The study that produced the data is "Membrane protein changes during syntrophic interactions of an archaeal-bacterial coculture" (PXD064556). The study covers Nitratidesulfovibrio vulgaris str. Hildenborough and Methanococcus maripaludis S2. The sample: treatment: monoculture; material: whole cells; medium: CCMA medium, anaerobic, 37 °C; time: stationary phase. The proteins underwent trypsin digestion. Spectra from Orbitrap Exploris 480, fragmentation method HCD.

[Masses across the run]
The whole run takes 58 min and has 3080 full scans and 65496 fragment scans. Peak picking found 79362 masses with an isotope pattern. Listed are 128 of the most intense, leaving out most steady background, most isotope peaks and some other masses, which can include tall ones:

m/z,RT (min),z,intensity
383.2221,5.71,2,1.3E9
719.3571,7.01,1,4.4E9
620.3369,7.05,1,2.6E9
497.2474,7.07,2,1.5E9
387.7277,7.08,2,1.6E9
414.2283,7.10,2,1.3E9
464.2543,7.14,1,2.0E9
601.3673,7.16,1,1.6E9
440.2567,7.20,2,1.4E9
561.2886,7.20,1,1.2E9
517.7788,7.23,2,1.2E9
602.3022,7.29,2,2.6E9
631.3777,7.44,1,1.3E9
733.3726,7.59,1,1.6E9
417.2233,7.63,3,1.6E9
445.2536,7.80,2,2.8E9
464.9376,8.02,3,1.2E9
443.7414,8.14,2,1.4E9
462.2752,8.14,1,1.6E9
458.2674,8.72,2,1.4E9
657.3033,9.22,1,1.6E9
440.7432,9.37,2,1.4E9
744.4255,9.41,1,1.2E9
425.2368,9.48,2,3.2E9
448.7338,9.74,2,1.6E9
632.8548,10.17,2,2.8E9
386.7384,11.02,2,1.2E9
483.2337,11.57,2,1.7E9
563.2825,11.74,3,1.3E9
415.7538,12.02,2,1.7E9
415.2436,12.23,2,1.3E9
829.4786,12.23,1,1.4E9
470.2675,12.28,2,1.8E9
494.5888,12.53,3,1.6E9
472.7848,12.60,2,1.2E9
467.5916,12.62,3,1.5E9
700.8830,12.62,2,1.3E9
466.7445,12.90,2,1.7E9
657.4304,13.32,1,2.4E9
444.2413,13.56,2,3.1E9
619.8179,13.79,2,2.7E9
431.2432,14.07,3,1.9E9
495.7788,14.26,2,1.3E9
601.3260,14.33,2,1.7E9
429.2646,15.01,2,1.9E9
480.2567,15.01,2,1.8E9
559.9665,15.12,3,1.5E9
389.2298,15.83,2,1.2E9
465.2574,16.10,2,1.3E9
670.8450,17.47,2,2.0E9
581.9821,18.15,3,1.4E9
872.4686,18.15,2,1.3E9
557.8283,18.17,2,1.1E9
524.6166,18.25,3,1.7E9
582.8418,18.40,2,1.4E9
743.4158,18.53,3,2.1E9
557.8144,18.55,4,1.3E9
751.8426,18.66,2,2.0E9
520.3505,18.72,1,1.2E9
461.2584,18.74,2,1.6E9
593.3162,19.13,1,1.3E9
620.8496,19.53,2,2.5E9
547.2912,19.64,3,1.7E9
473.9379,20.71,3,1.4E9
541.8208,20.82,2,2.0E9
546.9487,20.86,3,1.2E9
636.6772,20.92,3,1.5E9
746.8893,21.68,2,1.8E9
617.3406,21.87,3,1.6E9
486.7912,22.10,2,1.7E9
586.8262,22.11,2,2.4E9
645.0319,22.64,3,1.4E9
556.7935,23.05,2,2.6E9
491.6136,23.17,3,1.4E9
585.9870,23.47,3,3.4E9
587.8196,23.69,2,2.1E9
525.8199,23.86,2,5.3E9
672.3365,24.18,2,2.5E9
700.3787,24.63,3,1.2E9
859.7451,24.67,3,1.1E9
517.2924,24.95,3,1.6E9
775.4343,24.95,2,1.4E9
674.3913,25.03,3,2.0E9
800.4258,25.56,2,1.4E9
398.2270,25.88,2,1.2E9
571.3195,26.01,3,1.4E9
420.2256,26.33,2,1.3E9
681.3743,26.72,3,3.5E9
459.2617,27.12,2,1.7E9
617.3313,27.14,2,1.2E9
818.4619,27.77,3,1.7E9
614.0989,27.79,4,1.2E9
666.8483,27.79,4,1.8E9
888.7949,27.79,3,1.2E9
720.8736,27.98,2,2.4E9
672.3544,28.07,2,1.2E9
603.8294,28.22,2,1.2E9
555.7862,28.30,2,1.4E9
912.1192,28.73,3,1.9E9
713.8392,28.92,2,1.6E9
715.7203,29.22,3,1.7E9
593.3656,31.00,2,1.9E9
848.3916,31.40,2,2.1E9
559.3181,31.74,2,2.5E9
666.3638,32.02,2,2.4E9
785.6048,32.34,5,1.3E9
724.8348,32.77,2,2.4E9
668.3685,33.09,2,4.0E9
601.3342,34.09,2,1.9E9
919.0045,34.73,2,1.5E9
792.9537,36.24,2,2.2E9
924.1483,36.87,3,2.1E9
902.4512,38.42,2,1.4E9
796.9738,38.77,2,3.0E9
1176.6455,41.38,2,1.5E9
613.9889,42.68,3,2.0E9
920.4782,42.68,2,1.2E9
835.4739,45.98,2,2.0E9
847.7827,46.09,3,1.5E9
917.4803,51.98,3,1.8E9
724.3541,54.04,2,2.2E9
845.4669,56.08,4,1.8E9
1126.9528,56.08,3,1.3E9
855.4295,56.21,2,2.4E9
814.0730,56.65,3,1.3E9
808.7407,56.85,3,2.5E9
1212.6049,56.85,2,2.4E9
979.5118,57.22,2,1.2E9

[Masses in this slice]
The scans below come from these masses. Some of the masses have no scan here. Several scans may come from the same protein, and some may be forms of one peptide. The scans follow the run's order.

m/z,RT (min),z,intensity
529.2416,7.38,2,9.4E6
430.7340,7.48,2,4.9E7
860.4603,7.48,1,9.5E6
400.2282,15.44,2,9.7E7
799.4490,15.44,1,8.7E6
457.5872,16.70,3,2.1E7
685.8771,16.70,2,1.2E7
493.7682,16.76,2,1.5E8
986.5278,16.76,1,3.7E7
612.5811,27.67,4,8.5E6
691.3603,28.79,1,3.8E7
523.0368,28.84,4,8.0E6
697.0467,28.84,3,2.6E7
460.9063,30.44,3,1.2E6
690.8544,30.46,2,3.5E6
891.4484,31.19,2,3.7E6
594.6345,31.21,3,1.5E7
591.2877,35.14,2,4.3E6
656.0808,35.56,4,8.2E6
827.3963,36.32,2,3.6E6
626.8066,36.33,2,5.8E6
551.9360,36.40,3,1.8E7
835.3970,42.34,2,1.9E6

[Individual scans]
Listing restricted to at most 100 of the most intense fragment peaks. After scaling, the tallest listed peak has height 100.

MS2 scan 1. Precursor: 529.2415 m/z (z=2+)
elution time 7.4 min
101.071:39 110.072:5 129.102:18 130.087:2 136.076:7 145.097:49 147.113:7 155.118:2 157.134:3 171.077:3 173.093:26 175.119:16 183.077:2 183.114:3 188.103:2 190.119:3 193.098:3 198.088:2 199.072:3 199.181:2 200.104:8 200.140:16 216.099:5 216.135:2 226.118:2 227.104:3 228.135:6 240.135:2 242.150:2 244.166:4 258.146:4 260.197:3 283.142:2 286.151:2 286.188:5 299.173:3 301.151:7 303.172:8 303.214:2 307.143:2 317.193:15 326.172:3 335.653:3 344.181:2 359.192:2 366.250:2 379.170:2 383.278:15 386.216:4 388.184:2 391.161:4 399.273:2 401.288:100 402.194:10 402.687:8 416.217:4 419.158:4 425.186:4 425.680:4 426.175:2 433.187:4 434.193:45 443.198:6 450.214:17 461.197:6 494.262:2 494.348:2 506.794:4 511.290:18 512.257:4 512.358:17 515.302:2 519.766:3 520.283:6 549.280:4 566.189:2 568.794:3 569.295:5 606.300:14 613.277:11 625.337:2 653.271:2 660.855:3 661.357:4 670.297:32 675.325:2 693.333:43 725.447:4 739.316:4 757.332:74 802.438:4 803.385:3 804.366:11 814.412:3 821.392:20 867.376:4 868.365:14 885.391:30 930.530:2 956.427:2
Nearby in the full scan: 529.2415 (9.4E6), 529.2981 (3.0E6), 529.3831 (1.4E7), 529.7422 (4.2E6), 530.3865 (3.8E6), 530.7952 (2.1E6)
Labelled peaks:
- 175.119: y1
- 450.214: y3
- 613.277: y4
- 307.143: y4^2+
- 670.297: y5
- 335.653: y5^2+
- 757.332: y6
- 379.170: y6^2+
- 885.391: y7
- 443.198: y7^2+
- 956.427: y8
- 173.093: b2
- 301.151: b3
- 388.184: b4
- 286.151: y2-17
- 386.216: y3-64
- 433.187: y3-17
- 549.280: y4-64
- 606.300: y5-64
- 653.271: y5-17
- 693.333: y6-64
- 739.316: y6-18
- 821.392: y7-64
- 867.376: y7-18
- 868.365: y7-17
- 434.193: y7-18^2+
- 283.142: b3-18
- 145.097: a2
- 188.103: int. QS-28
- 198.088: int. QS-18
- 200.104: int. AQ
- 216.099: int. QS
- 101.071: immonium Q
- 136.076: immonium Y
Candidate: TAQSGYM(ox)QR (prob. 0.99)
From: DNA-directed RNA polymerase subunit Rpo1N (rpoA1, Q6LXI8)

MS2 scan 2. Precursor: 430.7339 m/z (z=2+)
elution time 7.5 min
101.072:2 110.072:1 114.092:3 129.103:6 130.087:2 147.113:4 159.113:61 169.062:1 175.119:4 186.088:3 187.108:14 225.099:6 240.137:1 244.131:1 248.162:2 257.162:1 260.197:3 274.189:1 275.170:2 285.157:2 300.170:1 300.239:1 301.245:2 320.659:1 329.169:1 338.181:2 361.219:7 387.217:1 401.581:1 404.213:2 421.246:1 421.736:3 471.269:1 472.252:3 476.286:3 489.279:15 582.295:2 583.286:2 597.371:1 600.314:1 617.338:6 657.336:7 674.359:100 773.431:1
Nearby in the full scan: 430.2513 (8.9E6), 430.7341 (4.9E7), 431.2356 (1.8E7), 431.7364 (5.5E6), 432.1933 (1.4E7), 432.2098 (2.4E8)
Labelled peaks:
- 175.119: y1
- 274.189: y2
- 361.219: y3
- 489.279: y4
- 617.338: y5
- 674.359: y6
- 773.431: y7
- 387.217: y7^2+
- 187.108: b2
- 244.131: b3
- 257.162: y2-17
- 471.269: y4-18
- 472.252: y4-17
- 600.314: y5-17
- 300.170: y5-18^2+
- 657.336: y6-17
- 329.169: y6-17^2+
- 159.113: a2
- 186.088: int. GQ
- 285.157: int. VGQ
- 101.072: immonium Q
Candidate: SVGQQSVR (prob. 0.99)
From: DNA-directed RNA polymerase subunit Rpo1N (rpoA1, Q6LXI8)

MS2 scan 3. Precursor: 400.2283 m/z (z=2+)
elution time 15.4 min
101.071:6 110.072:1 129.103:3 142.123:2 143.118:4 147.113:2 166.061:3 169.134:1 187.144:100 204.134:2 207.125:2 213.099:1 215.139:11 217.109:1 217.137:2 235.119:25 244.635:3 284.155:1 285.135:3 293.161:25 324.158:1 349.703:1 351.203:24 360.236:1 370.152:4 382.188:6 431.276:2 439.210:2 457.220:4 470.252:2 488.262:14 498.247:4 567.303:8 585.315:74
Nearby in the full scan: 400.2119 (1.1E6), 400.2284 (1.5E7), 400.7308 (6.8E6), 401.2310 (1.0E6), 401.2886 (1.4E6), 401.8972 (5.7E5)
Labelled peaks:
- 147.113: y1
- 204.134: y2
- 351.203: y3
- 488.262: y4
- 244.635: y4^2+
- 585.315: y5
- 293.161: y5^2+
- 349.703: y6^2+
- 215.139: b2
- 129.103: y1-18
- 470.252: y4-18
- 187.144: a2
- 207.125: int. PH-28
- 235.119: int. PH
- 285.135: int. HF
- 382.188: int. PHF
- 439.210: int. PHFG
- 110.072: immonium H
Candidate: TLPHFGK (prob. 0.99)
From: DNA-directed RNA polymerase subunit Rpo1N (rpoA1, Q6LXI8)

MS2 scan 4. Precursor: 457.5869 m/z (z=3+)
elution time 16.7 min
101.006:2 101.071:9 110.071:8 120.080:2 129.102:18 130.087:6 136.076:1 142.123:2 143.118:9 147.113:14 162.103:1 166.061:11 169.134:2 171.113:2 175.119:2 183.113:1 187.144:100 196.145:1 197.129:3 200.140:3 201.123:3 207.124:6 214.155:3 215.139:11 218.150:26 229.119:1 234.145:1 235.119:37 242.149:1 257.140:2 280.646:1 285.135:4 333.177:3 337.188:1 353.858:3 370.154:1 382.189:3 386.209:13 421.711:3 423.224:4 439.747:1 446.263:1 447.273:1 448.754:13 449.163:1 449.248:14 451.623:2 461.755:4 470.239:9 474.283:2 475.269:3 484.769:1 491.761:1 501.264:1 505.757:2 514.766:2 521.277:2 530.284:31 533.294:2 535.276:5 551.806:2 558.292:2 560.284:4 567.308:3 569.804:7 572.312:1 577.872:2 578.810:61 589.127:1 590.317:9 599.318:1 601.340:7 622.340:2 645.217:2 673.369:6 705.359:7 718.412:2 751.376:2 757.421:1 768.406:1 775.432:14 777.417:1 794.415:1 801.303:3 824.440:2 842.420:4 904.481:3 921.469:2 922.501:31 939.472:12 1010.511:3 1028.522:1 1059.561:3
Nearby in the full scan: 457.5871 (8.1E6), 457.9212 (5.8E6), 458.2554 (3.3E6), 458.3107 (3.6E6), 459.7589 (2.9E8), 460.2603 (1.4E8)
Relative to scan 3, the neutral mass is about 571.30 Da heavier. Shared peaks include scan 3's b2 and y1. Moved by the same mass, divided by the ion's charge: scan 3's y2 to 775.432 (y8 here), y3 to 922.501 (y9 here), y4 to 1059.561 (y10 here), y4^2+ to 530.284 (y10^2+ here), y5^2+ to 578.810 (y11^2+ here).
Labelled peaks:
- 147.113: y1
- 218.150: y2
- 333.177: y3
- 446.263: y4
- 533.294: y5
- 590.317: y6
- 718.412: y7
- 775.432: y8
- 922.501: y9
- 461.755: y9^2+
- 1059.561: y10
- 530.284: y10^2+
- 353.858: y10^3+
- 578.810: y11^2+
- 386.209: y11^3+
- 215.139: b2
- 449.248: b4
- 129.102: y1-18
- 130.087: y1-17
- 200.140: y2-18
- 201.123: y2-17
- 757.421: y8-18
- 521.277: y10-18^2+
- 569.804: y11-18^2+
- 197.129: b2-18
- 187.144: a2
- 207.124: int. PH-28
- 229.119: int. LD
- 235.119: int. PH
- 257.140: int. HF-28
- 285.135: int. HF
- 382.189: int. PHF
- 567.308: int. PHFGK
- 110.071: immonium H
- 120.080: immonium F
Candidate: TLPHFGKGSLDAK (prob. 0.99)
From: DNA-directed RNA polymerase subunit Rpo1N (rpoA1, Q6LXI8)

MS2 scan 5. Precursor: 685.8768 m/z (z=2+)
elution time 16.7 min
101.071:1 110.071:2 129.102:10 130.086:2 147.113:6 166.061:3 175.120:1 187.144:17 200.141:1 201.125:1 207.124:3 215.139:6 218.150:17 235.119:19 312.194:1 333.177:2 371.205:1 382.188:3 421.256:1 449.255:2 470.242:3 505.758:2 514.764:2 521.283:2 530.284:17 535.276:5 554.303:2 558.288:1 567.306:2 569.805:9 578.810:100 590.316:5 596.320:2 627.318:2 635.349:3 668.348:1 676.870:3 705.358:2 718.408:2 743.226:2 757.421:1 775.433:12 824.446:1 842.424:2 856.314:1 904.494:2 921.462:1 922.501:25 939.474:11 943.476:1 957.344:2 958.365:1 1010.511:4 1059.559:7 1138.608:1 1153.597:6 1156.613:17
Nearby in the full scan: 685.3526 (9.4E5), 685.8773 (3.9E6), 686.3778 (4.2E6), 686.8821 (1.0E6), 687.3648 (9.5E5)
The same neutral mass as scan 4, at another charge and at about the same time. The peaks in common include scan 4's y3, y6, y7, y8, y9, y10, y10^2+ and y11^2+.
Labelled peaks:
- 147.113: y1
- 218.150: y2
- 333.177: y3
- 590.316: y6
- 718.408: y7
- 775.433: y8
- 922.501: y9
- 1059.559: y10
- 530.284: y10^2+
- 1156.613: y11
- 578.810: y11^2+
- 635.349: y12^2+
- 215.139: b2
- 312.194: b3
- 449.255: b4
- 596.320: b5
- 1153.597: b11
- 129.102: y1-18
- 130.086: y1-17
- 200.141: y2-18
- 201.125: y2-17
- 757.421: y8-18
- 904.494: y9-18
- 521.283: y10-18^2+
- 1138.608: y11-18
- 569.805: y11-18^2+
- 187.144: a2
- 421.256: a4
- 676.870: parent-18^2+
- 207.124: int. PH-28
- 235.119: int. PH
- 382.188: int. PHF
- 567.306: int. PHFGK
- 110.071: immonium H
Candidate: TLPHFGKGSLDAK (prob. 0.99)
From: DNA-directed RNA polymerase subunit Rpo1N (rpoA1, Q6LXI8)

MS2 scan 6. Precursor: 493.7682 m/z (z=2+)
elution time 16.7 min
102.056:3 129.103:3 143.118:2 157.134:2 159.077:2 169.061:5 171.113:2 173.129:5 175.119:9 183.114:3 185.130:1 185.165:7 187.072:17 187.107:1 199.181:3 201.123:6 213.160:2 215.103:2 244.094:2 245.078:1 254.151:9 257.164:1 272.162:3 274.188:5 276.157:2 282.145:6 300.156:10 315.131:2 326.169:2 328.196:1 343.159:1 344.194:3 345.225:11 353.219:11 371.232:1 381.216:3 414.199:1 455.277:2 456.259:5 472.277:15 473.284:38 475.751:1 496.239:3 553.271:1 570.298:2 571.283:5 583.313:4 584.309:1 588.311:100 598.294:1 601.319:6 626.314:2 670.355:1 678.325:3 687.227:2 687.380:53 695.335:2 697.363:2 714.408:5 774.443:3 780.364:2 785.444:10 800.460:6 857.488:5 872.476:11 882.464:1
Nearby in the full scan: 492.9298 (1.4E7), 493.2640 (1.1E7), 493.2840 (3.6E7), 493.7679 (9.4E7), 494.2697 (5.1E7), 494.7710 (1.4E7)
Labelled peaks:
- 175.119: y1
- 274.188: y2
- 345.225: y3
- 473.284: y4
- 588.311: y5
- 687.380: y6
- 344.194: y6^2+
- 800.460: y7
- 857.488: y8
- 187.072: b2
- 300.156: b3
- 257.164: y2-17
- 328.196: y3-17
- 455.277: y4-18
- 456.259: y4-17
- 570.298: y5-18
- 571.283: y5-17
- 670.355: y6-17
- 169.061: b2-18
- 282.145: b3-18
- 381.216: b4-18
- 496.239: b5-18
- 695.335: b7-18
- 102.056: a1
- 159.077: a2
- 272.162: a3
- 143.118: int. GL-28
- 171.113: int. GL
- 185.165: int. LV-28
- 187.107: int. VD-28
- 213.160: int. LV
- 215.103: int. VD
- 244.094: int. DQ
- 315.131: int. DQA
- 343.159: int. VDQ
- 414.199: int. VDQA
Candidate: EGLVDQAVR (prob. 0.99)
From: DNA-directed RNA polymerase subunit Rpo1N (rpoA1, Q6LXI8)
Probable co-eluting peptide: LSAIEPVEK, 2+, precursor 493.28. Ions: b2 201.123, y2 276.157, y4 472.277, y5 601.319, y6 714.408, y7 785.444, y8 872.476

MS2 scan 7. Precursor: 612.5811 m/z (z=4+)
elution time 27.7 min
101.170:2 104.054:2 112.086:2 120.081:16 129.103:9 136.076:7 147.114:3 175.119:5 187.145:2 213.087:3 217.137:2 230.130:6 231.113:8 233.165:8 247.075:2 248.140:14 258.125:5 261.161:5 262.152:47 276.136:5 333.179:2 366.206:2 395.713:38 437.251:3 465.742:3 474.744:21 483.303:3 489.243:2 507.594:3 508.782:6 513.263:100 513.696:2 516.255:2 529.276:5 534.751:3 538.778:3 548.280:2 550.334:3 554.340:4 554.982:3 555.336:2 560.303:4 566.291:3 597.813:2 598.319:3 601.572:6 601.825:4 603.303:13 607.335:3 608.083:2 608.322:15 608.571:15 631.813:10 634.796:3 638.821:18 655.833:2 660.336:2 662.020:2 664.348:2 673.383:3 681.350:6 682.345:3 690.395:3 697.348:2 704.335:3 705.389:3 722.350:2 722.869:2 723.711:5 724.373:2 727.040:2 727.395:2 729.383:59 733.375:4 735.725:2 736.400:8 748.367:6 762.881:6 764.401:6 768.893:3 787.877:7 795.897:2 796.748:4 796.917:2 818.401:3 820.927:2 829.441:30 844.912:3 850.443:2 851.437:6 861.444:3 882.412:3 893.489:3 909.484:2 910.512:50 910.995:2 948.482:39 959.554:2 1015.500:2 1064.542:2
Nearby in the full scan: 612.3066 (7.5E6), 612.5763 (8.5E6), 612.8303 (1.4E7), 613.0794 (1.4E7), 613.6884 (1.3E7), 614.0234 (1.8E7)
Labelled peaks:
- 175.119: y1
- 262.152: y2
- 395.713: y7^2+
- 534.751: y9^2+
- 634.796: y11^2+
- 513.263: y13^3+
- 764.401: y20^3+
- 483.303: b4
- 554.340: b5
- 910.512: b8
- 690.395: b12^2+
- 829.441: b14^2+
- 729.383: b19^3+
- 516.255: y4-17
- 704.335: y12-17^2+
- 818.401: y14-17^2+
- 882.412: y15-17^2+
- 893.489: b8-17
- 820.927: b14-17^2+
- 608.083: parent-18^4+
- 608.322: parent-17^4+
- 112.086: immonium R-17
- 136.076: immonium Y
- 608.571: parent-17^4+ M+1
Candidate: RLVNALQDIRAEYDGTVRDSR (prob. 0.85)
From: DNA-directed RNA polymerase subunit Rpo1N (rpoA1, Q6LXI8)
Probable co-eluting peptide: QFPDGEIYVR, 2+, precursor 612.31. Ions: b2 276.136, y3 437.251, y4 550.334, y6 736.400, y8 948.482

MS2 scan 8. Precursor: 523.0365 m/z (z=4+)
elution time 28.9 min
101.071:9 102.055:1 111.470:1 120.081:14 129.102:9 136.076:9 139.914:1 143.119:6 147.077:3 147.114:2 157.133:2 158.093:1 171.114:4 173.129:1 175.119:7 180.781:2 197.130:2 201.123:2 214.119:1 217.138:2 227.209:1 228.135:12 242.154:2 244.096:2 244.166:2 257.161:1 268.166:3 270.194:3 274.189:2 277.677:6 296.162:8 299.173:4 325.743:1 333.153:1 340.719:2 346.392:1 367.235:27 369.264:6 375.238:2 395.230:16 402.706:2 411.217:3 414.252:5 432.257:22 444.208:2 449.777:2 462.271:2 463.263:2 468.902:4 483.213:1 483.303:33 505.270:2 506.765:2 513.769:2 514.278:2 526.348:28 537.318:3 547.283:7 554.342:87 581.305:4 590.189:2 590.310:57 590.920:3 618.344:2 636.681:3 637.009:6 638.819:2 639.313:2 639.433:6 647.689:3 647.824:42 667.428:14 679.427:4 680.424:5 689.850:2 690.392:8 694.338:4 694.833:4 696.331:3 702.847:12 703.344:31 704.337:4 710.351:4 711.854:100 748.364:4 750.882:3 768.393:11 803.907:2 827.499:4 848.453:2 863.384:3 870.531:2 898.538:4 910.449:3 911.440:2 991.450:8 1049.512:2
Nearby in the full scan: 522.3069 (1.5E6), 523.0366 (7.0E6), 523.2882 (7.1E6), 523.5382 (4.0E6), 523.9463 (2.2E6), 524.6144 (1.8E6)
Compared with scan 7, the neutral mass is about 358.18 Da lighter. Recurring here: scan 7's b4, b5, b12^2+ and y1.
Labelled peaks:
- 175.119: y1
- 274.189: y2
- 375.238: y3
- 432.257: y4
- 547.283: y5
- 710.351: y6
- 590.310: y10^2+
- 647.824: y11^2+
- 711.854: y12^2+
- 768.393: y13^2+
- 803.907: y14^2+
- 270.194: b2
- 369.264: b3
- 483.303: b4
- 242.154: b4^2+
- 554.342: b5
- 277.677: b5^2+
- 667.428: b6
- 690.392: b12^2+
- 158.093: y1-17
- 257.161: y2-17
- 414.252: y4-18
- 1049.512: y9-17
- 581.305: y10-18^2+
- 638.819: y11-18^2+
- 639.313: y11-17^2+
- 702.847: y12-18^2+
- 703.344: y12-17^2+
- 537.318: b5-17
- 526.348: a5
- 639.433: a6
- 173.129: int. TV-28
- 201.123: int. TV
- 214.119: int. VN
- 299.173: int. NAL
- 101.071: immonium Q
- 102.055: immonium E
- 136.076: immonium Y
Candidate: RLVNALQDIRAEYDGTVR (prob. 0.99)
From: DNA-directed RNA polymerase subunit Rpo1N (rpoA1, Q6LXI8)

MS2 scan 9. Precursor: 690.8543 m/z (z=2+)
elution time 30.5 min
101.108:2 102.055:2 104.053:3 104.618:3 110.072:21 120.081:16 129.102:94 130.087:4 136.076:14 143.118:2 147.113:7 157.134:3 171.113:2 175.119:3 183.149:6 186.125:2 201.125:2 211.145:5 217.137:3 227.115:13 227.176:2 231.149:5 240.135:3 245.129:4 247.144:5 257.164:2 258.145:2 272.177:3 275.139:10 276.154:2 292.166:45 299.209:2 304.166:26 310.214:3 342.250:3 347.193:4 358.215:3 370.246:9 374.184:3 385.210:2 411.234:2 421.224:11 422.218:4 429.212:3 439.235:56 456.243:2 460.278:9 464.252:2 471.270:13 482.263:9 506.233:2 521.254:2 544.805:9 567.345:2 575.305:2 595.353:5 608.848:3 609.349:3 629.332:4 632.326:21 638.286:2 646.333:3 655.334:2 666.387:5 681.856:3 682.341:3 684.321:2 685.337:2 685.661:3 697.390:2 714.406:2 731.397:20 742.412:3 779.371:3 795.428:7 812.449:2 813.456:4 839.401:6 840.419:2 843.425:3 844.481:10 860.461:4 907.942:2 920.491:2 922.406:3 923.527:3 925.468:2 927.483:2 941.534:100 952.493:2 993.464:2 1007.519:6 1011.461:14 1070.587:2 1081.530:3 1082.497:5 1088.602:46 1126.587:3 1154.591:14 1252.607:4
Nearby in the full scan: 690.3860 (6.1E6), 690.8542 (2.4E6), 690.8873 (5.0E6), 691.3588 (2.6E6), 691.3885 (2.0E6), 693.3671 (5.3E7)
Labelled peaks:
- 227.115: y2
- 374.184: y3
- 521.254: y4
- 684.321: y5
- 1011.461: y8
- 506.233: y8^2+
- 1082.497: y9
- 1252.607: y11
- 186.125: b2
- 299.209: b3
- 370.246: b4
- 697.390: b7
- 860.461: b8
- 1007.519: b9
- 1154.591: b10
- 646.333: b11^2+
- 843.425: b8-17
- 422.218: b8-17^2+
- 101.108: a1
- 342.250: a4
- 682.341: parent-17^2+
- 102.055: immonium E
- 110.072: immonium H
- 120.081: immonium F
- 136.076: immonium Y
Candidate: KGLAPTEYFFHA (prob. 0.98)
From: DNA-directed RNA polymerase subunit Rpo1N (rpoA1, Q6LXI8)

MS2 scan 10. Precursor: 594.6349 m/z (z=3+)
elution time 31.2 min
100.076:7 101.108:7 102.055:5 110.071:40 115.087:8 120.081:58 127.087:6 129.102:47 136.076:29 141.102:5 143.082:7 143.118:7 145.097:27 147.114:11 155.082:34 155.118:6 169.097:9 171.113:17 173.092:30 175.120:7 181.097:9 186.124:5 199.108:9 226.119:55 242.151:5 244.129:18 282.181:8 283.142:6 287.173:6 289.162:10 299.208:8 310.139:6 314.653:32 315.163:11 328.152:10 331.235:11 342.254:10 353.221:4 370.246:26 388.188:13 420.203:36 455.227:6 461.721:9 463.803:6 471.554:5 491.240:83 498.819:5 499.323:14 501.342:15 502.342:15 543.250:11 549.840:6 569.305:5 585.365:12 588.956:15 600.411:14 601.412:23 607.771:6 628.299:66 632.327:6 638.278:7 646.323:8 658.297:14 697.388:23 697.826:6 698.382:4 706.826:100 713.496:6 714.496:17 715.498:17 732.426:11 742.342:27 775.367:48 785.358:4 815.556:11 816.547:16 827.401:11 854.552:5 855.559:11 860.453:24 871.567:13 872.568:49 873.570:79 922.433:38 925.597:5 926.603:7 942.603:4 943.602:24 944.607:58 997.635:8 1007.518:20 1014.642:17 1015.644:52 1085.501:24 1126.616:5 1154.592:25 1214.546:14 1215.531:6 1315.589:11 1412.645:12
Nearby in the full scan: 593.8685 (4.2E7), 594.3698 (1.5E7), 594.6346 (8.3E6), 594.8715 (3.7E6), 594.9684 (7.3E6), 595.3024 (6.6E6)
Against scan 9, the neutral mass is about 401.19 Da heavier. Shared peaks include that scan's b2, b3, b4, b7, b8, b9, b10 and b11^2+. Shifted by that mass: that scan's y2 to 628.299 (y6 here), y3 to 775.367 (y7 here), y4 to 922.433 (y8 here), y5 to 1085.501 (y9 here), y8 to 1412.645 (y12 here).
Labelled peaks:
- 175.120: y1
- 289.162: y3
- 420.203: y4
- 491.240: y5
- 628.299: y6
- 314.653: y6^2+
- 775.367: y7
- 388.188: y7^2+
- 922.433: y8
- 461.721: y8^2+
- 1085.501: y9
- 543.250: y9^2+
- 1214.546: y10
- 607.771: y10^2+
- 1315.589: y11
- 658.297: y11^2+
- 1412.645: y12
- 706.826: y12^2+
- 742.342: y13^2+
- 827.401: y15^2+
- 186.124: b2
- 299.208: b3
- 370.246: b4
- 697.388: b7
- 860.453: b8
- 1007.518: b9
- 1154.592: b10
- 646.323: b11^2+
- 697.826: y12-18^2+
- 169.097: b2-17
- 282.181: b3-17
- 141.102: b3-18^2+
- 353.221: b4-17
- 101.108: a1
- 588.956: parent-17^3+
- 143.118: int. GL-28
- 171.113: int. GL
- 181.097: int. PT-18
- 199.108: int. PT
- 242.151: int. GLA
- 310.139: int. PTE-18
- 328.152: int. PTE
- 102.055: immonium E
- 110.071: immonium H
- 120.081: immonium F
- 136.076: immonium Y
Candidate: KGLAPTEYFFHAMGGR (prob. 0.99)
From: DNA-directed RNA polymerase subunit Rpo1N (rpoA1, Q6LXI8)
Probable co-eluting peptide: ATAAGTIVGIALK, 2+, precursor 593.37. Ions: y1 147.114, b2 173.092, b3 244.129, y3 331.235, y5 501.342, y6 600.411, y7 713.496, y9 871.567, y10 942.603

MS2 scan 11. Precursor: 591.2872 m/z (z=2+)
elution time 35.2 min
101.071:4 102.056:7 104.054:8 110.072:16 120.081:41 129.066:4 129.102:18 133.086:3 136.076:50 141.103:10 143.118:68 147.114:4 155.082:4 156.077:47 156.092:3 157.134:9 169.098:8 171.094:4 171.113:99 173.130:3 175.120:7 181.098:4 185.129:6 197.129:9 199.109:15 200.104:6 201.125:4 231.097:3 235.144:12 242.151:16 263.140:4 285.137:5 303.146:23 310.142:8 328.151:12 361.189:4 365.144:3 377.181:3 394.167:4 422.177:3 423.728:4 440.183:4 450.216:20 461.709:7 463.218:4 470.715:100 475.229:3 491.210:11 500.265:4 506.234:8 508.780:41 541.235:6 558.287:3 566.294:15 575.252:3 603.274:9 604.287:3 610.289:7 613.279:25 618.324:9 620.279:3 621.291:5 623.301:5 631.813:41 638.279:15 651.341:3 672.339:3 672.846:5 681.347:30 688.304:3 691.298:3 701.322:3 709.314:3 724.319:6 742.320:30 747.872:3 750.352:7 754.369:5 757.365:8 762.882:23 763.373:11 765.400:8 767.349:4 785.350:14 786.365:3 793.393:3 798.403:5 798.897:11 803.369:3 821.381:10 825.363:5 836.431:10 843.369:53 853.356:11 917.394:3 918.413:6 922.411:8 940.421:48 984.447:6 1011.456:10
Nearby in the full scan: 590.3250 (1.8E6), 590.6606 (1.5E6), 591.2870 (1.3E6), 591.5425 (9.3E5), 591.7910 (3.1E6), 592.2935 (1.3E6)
Labelled peaks:
- 156.077: y1
- 303.146: y2
- 450.216: y3
- 613.279: y4
- 742.320: y5
- 843.369: y6
- 940.421: y7
- 470.715: y7^2+
- 1011.456: y8
- 506.234: y8^2+
- 171.113: b2
- 242.151: b3
- 285.137: y2-18
- 825.363: y6-18
- 922.411: y7-18
- 461.709: y7-18^2+
- 143.118: a2
- 141.103: int. AP-28
- 157.134: int. LA-28
- 169.098: int. AP
- 181.098: int. PT-18
- 185.129: int. LA
- 199.109: int. PT
- 231.097: int. TE
- 310.142: int. PTE-18
- 328.151: int. PTE
- 440.183: int. EYF
- 785.350: int. PTEYFF
- 102.056: immonium E
- 110.072: immonium H
- 120.081: immonium F
- 136.076: immonium Y
Candidate: GLAPTEYFFH (prob. 0.99)
From: DNA-directed RNA polymerase subunit Rpo1N (rpoA1, Q6LXI8)

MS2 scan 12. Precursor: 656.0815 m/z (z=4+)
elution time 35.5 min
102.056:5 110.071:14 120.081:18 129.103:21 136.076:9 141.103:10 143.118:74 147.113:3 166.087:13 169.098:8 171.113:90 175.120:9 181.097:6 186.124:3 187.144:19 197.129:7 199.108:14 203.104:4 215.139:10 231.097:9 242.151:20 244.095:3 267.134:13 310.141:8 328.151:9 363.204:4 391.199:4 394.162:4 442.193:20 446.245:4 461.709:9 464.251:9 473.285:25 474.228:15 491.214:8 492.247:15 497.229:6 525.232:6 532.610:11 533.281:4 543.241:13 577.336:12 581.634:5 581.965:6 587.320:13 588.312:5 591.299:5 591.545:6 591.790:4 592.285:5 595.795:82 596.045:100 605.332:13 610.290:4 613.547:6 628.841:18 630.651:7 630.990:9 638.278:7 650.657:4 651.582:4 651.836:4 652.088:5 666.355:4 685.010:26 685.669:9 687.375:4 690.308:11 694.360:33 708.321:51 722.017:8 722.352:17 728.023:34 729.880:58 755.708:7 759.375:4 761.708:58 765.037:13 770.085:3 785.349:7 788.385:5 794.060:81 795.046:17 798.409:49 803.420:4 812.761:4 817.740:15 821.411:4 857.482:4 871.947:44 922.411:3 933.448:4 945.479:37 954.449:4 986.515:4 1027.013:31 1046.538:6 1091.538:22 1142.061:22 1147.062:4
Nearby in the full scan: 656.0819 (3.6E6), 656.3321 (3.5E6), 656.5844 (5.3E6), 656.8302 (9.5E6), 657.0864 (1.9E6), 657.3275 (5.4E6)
Against scan 6, the neutral mass is about 1634.78 Da heavier. Shared peaks include that scan's y1, y4, y5, y6 and y8.
Labelled peaks:
- 175.120: y1
- 473.285: y4
- 588.312: y5
- 687.375: y6
- 857.482: y8
- 628.841: y12^2+
- 694.360: y13^2+
- 729.880: y14^2+
- 798.409: y15^2+
- 532.610: y15^3+
- 871.947: y16^2+
- 581.634: y16^3+
- 945.479: y17^2+
- 630.651: y17^3+
- 1027.013: y18^2+
- 685.010: y18^3+
- 1091.538: y19^2+
- 728.023: y19^3+
- 1142.061: y20^2+
- 761.708: y20^3+
- 794.060: y21^3+
- 595.795: y21^4+
- 817.740: y22^3+
- 171.113: b2
- 242.151: b3
- 143.118: a2
- 651.582: parent-18^4+
- 141.103: int. AP-28
- 169.098: int. AP
- 181.097: int. PT-18
- 199.108: int. PT
- 203.104: int. TE-28
- 231.097: int. TE
- 244.095: int. DQ
- 310.141: int. PTE-18
- 328.151: int. PTE
- 394.162: int. TEY
- 491.214: int. PTEY
- 785.349: int. PTEYFF
- 102.056: immonium E
- 110.071: immonium H
- 120.081: immonium F
- 136.076: immonium Y
- 581.965: y16^3+ M+1
- 596.045: y21^4+ M+1
- 630.990: y17^3+ M+1
- 651.836: parent-18^4+ M+1
- 652.088: parent-18^4+ M+2
Candidate: GLAPTEYFFHAMGGREGLVDQAVR (prob. 0.99)
From: DNA-directed RNA polymerase subunit Rpo1N (rpoA1, Q6LXI8)

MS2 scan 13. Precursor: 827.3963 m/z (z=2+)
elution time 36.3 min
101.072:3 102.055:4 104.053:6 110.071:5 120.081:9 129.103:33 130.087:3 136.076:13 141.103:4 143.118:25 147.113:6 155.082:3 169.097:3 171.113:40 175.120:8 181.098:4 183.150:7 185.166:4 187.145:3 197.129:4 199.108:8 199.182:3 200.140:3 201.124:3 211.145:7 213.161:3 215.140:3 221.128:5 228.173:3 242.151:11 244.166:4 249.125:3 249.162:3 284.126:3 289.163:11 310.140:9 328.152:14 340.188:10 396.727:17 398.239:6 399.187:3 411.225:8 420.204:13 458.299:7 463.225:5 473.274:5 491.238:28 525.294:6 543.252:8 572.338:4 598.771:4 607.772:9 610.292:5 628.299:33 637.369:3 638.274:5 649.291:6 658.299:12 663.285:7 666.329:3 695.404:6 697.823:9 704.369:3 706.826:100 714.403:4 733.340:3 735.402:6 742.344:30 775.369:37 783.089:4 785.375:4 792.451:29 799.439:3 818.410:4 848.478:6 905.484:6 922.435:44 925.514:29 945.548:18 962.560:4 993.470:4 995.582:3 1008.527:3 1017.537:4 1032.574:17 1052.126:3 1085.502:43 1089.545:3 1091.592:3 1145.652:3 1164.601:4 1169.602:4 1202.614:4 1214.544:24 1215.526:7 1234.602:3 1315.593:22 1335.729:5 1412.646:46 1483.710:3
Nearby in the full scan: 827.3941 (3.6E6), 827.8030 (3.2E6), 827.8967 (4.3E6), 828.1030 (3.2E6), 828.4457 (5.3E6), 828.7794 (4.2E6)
Against scan 10, this peptide measures about 128.10 Da lighter. The peaks in common include scan 10's y9^2+, y10, y10^2+, y11, y11^2+, y12, y12^2+ and y13^2+.
Labelled peaks:
- 175.120: y1
- 289.163: y3
- 420.204: y4
- 491.238: y5
- 628.299: y6
- 775.369: y7
- 922.435: y8
- 1085.502: y9
- 543.252: y9^2+
- 1214.544: y10
- 607.772: y10^2+
- 1315.593: y11
- 658.299: y11^2+
- 1412.646: y12
- 706.826: y12^2+
- 742.344: y13^2+
- 171.113: b2
- 242.151: b3
- 1234.602: b11
- 598.771: y10-18^2+
- 649.291: y11-18^2+
- 697.823: y12-18^2+
- 733.340: y13-18^2+
- 143.118: a2
- 141.103: int. AP-28
- 169.097: int. AP
- 181.098: int. PT-18
- 199.108: int. PT
- 310.140: int. PTE-18
- 328.152: int. PTE
- 399.187: int. APTE
- 102.055: immonium E
- 104.053: immonium M
- 110.071: immonium H
- 120.081: immonium F
- 136.076: immonium Y
Candidate: GLAPTEYFFHAMGGR (prob. 0.99)
From: DNA-directed RNA polymerase subunit Rpo1N (rpoA1, Q6LXI8)
Probable co-eluting peptide: MVEEIKPDFIVYIGPNPAAPGPK, 3+, precursor 828.11. Ions: y1 147.113, y2 244.166, y4 398.239, y7 637.369, y10 905.484, b10 1202.614

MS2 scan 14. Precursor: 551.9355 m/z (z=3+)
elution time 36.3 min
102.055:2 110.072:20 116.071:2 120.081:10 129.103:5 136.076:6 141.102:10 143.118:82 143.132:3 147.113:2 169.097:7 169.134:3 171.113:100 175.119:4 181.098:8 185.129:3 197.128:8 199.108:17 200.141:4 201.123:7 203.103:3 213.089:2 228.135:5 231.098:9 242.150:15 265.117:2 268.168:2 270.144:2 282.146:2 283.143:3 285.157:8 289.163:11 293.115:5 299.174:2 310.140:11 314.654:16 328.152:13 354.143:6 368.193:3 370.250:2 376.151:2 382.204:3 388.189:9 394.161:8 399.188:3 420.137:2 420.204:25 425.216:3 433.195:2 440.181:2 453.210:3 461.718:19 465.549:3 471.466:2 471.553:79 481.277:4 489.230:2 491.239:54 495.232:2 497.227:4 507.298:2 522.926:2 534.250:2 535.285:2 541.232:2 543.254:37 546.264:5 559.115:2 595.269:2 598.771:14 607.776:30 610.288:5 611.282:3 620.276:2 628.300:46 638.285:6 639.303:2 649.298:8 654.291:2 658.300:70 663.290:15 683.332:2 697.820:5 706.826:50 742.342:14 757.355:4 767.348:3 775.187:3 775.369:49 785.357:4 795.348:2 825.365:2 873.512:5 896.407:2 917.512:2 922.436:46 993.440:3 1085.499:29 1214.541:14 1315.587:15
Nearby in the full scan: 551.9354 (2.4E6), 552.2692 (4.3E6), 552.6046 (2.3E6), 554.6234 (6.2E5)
The same neutral mass as scan 13, at another charge and at about the same time. Shared peaks include scan 13's y9, y9^2+, y10, y10^2+, y11, y11^2+, y12^2+ and y13^2+.
Labelled peaks:
- 175.119: y1
- 289.163: y3
- 420.204: y4
- 491.239: y5
- 628.300: y6
- 314.654: y6^2+
- 775.369: y7
- 388.189: y7^2+
- 922.436: y8
- 461.718: y8^2+
- 1085.499: y9
- 543.254: y9^2+
- 1214.541: y10
- 607.776: y10^2+
- 1315.587: y11
- 658.300: y11^2+
- 706.826: y12^2+
- 471.553: y12^3+
- 742.342: y13^2+
- 495.232: y13^3+
- 171.113: b2
- 242.150: b3
- 453.210: y8-17^2+
- 598.771: y10-18^2+
- 649.298: y11-18^2+
- 697.820: y12-18^2+
- 143.118: a2
- 546.264: parent-17^3+
- 141.102: int. AP-28
- 169.097: int. AP
- 181.098: int. PT-18
- 185.129: int. LA
- 199.108: int. PT
- 203.103: int. TE-28
- 213.089: int. TE-18
- 231.098: int. TE
- 265.117: int. EY-28
- 270.144: int. APT
- 293.115: int. EY
- 310.140: int. PTE-18
- 328.152: int. PTE
- 376.151: int. TEY-18
- 394.161: int. TEY
- 399.188: int. APTE
- 440.181: int. EYF
- 541.232: int. TEYF
- 595.269: int. YFFH
- 638.285: int. PTEYF
- 785.357: int. PTEYFF
- 102.055: immonium E
- 110.072: immonium H
- 120.081: immonium F
- 136.076: immonium Y
Candidate: GLAPTEYFFHAMGGR (prob. 0.99)
From: DNA-directed RNA polymerase subunit Rpo1N (rpoA1, Q6LXI8)

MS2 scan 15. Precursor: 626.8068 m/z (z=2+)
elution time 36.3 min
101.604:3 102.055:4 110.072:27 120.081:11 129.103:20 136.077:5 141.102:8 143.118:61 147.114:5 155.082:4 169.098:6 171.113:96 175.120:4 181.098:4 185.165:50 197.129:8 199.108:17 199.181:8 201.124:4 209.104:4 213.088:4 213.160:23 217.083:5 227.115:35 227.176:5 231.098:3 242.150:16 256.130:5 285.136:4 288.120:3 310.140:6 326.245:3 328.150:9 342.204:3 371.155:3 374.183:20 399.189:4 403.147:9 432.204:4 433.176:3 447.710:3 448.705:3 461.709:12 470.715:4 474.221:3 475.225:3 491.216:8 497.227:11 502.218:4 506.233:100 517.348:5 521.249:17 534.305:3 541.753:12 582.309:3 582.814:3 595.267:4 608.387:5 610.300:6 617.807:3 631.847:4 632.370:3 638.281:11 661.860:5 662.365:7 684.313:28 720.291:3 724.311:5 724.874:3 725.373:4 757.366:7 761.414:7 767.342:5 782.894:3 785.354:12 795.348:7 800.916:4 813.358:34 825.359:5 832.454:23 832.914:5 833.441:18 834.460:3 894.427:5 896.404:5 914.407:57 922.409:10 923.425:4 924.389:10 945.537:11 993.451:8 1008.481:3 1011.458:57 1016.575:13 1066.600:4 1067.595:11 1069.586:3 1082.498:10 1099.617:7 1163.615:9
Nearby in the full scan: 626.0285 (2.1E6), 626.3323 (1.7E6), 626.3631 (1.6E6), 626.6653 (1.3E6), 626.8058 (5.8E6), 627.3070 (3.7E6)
Against scan 11, the neutral mass is about 71.04 Da heavier. The peaks in common include scan 11's b2 and b3. Moved by the same mass: that scan's y1 to 227.115 (y2 here), y2 to 374.183 (y3 here), y3 to 521.249 (y4 here), y4 to 684.313 (y5 here), y5 to 813.358 (y6 here).
Labelled peaks:
- 227.115: y2
- 374.183: y3
- 521.249: y4
- 684.313: y5
- 813.358: y6
- 914.407: y7
- 1011.458: y8
- 506.233: y8^2+
- 1082.498: y9
- 541.753: y9^2+
- 171.113: b2
- 242.150: b3
- 209.104: y2-18
- 795.348: y6-18
- 896.404: y7-18
- 448.705: y7-18^2+
- 993.451: y8-18
- 497.227: y8-18^2+
- 1008.481: b9-18
- 143.118: a2
- 141.102: int. AP-28
- 169.098: int. AP
- 181.098: int. PT-18
- 199.108: int. PT
- 213.088: int. TE-18
- 231.098: int. TE
- 285.136: int. FH
- 310.140: int. PTE-18
- 328.150: int. PTE
- 399.189: int. APTE
- 432.204: int. FFH
- 491.216: int. PTEY
- 595.267: int. YFFH
- 638.281: int. PTEYF
- 785.354: int. PTEYFF
- 102.055: immonium E
- 110.072: immonium H
- 120.081: immonium F
- 136.077: immonium Y
Candidate: GLAPTEYFFHA (prob. 0.99)
From: DNA-directed RNA polymerase subunit Rpo1N (rpoA1, Q6LXI8)

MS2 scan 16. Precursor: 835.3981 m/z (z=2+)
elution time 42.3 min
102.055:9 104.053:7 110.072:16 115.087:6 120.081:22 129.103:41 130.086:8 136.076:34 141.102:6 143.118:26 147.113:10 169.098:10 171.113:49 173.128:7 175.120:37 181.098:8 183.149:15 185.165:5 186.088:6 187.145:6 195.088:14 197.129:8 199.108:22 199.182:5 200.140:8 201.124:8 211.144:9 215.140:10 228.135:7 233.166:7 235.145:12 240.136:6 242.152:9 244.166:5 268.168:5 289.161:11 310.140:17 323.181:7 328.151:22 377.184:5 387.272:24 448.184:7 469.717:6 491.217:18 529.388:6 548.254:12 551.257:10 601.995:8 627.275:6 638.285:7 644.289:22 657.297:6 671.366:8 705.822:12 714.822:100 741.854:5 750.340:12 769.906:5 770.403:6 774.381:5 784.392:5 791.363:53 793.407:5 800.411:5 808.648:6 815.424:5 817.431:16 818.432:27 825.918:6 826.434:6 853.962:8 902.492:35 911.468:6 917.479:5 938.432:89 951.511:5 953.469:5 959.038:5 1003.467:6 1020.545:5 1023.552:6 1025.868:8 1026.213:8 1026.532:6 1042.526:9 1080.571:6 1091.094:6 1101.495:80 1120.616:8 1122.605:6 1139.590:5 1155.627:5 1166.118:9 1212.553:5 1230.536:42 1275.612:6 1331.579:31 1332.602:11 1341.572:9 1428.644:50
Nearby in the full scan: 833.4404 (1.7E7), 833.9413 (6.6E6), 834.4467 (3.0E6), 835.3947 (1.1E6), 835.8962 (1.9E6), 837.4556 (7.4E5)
Relative to scan 14, the neutral mass is about 16.00 Da heavier. Recurring here: scan 14's b2, b3, y1 and y3. Shifted by that mass, divided by the ion's charge: scan 14's y6 to 644.289, y7 to 791.363, y8 to 938.432, y8^2+ to 469.717, y9 to 1101.495.
Labelled peaks:
- 175.120: y1
- 289.161: y3
- 644.289: y6
- 791.363: y7
- 938.432: y8
- 469.717: y8^2+
- 1101.495: y9
- 551.257: y9^2+
- 1230.536: y10
- 1331.579: y11
- 1428.644: y12
- 714.822: y12^2+
- 750.340: y13^2+
- 171.113: b2
- 242.152: b3
- 627.275: y6-17
- 657.297: y11-18^2+
- 705.822: y12-18^2+
- 143.118: a2
- 141.102: int. AP-28
- 169.098: int. AP
- 181.098: int. PT-18
- 199.108: int. PT
- 310.140: int. PTE-18
- 328.151: int. PTE
- 491.217: int. PTEY
- 638.285: int. PTEYF
- 102.055: immonium E
- 104.053: immonium M
- 110.072: immonium H
- 120.081: immonium F
- 136.076: immonium Y
Candidate: GLAPTEYFFHAM(ox)GGR (prob. 0.99)
From: DNA-directed RNA polymerase subunit Rpo1N (rpoA1, Q6LXI8)

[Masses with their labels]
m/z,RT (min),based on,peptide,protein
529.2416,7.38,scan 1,TAQSGYM(ox)QR,rpoA1
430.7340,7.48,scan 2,SVGQQSVR,rpoA1
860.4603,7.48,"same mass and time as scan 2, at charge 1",SVGQQSVR,rpoA1
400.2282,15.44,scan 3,TLPHFGK,rpoA1
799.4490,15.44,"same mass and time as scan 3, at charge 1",TLPHFGK,rpoA1
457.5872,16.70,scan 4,TLPHFGKGSLDAK,rpoA1
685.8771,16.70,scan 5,TLPHFGKGSLDAK,rpoA1
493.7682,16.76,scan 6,EGLVDQAVR,rpoA1
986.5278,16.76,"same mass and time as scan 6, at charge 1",EGLVDQAVR,rpoA1
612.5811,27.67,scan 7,RLVNALQDIRAEYDGTVRDSR,rpoA1
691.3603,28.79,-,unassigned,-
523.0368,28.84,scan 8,RLVNALQDIRAEYDGTVR,rpoA1
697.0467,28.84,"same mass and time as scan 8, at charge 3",RLVNALQDIRAEYDGTVR,rpoA1
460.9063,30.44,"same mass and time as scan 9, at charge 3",KGLAPTEYFFHA,rpoA1
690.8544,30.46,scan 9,KGLAPTEYFFHA,rpoA1
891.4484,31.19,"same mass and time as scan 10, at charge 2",KGLAPTEYFFHAMGGR,rpoA1
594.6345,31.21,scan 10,KGLAPTEYFFHAMGGR,rpoA1
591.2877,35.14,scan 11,GLAPTEYFFH,rpoA1
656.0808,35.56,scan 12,GLAPTEYFFHAMGGREGLVDQAVR,rpoA1
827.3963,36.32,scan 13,GLAPTEYFFHAMGGR,rpoA1
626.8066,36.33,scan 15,GLAPTEYFFHA,rpoA1
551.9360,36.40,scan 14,GLAPTEYFFHAMGGR,rpoA1
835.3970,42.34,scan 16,GLAPTEYFFHAM(ox)GGR,rpoA1

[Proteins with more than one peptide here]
- Scans 1, 2, 3, 4, 5, 6, 7, 8, 9, 10, 11, 12, 13, 14, 15 and 16: 13 peptides of DNA-directed RNA polymerase subunit Rpo1N (rpoA1, Q6LXI8). These scans cover residues 754-761, 773-785 and 796-850 of its 889 residues.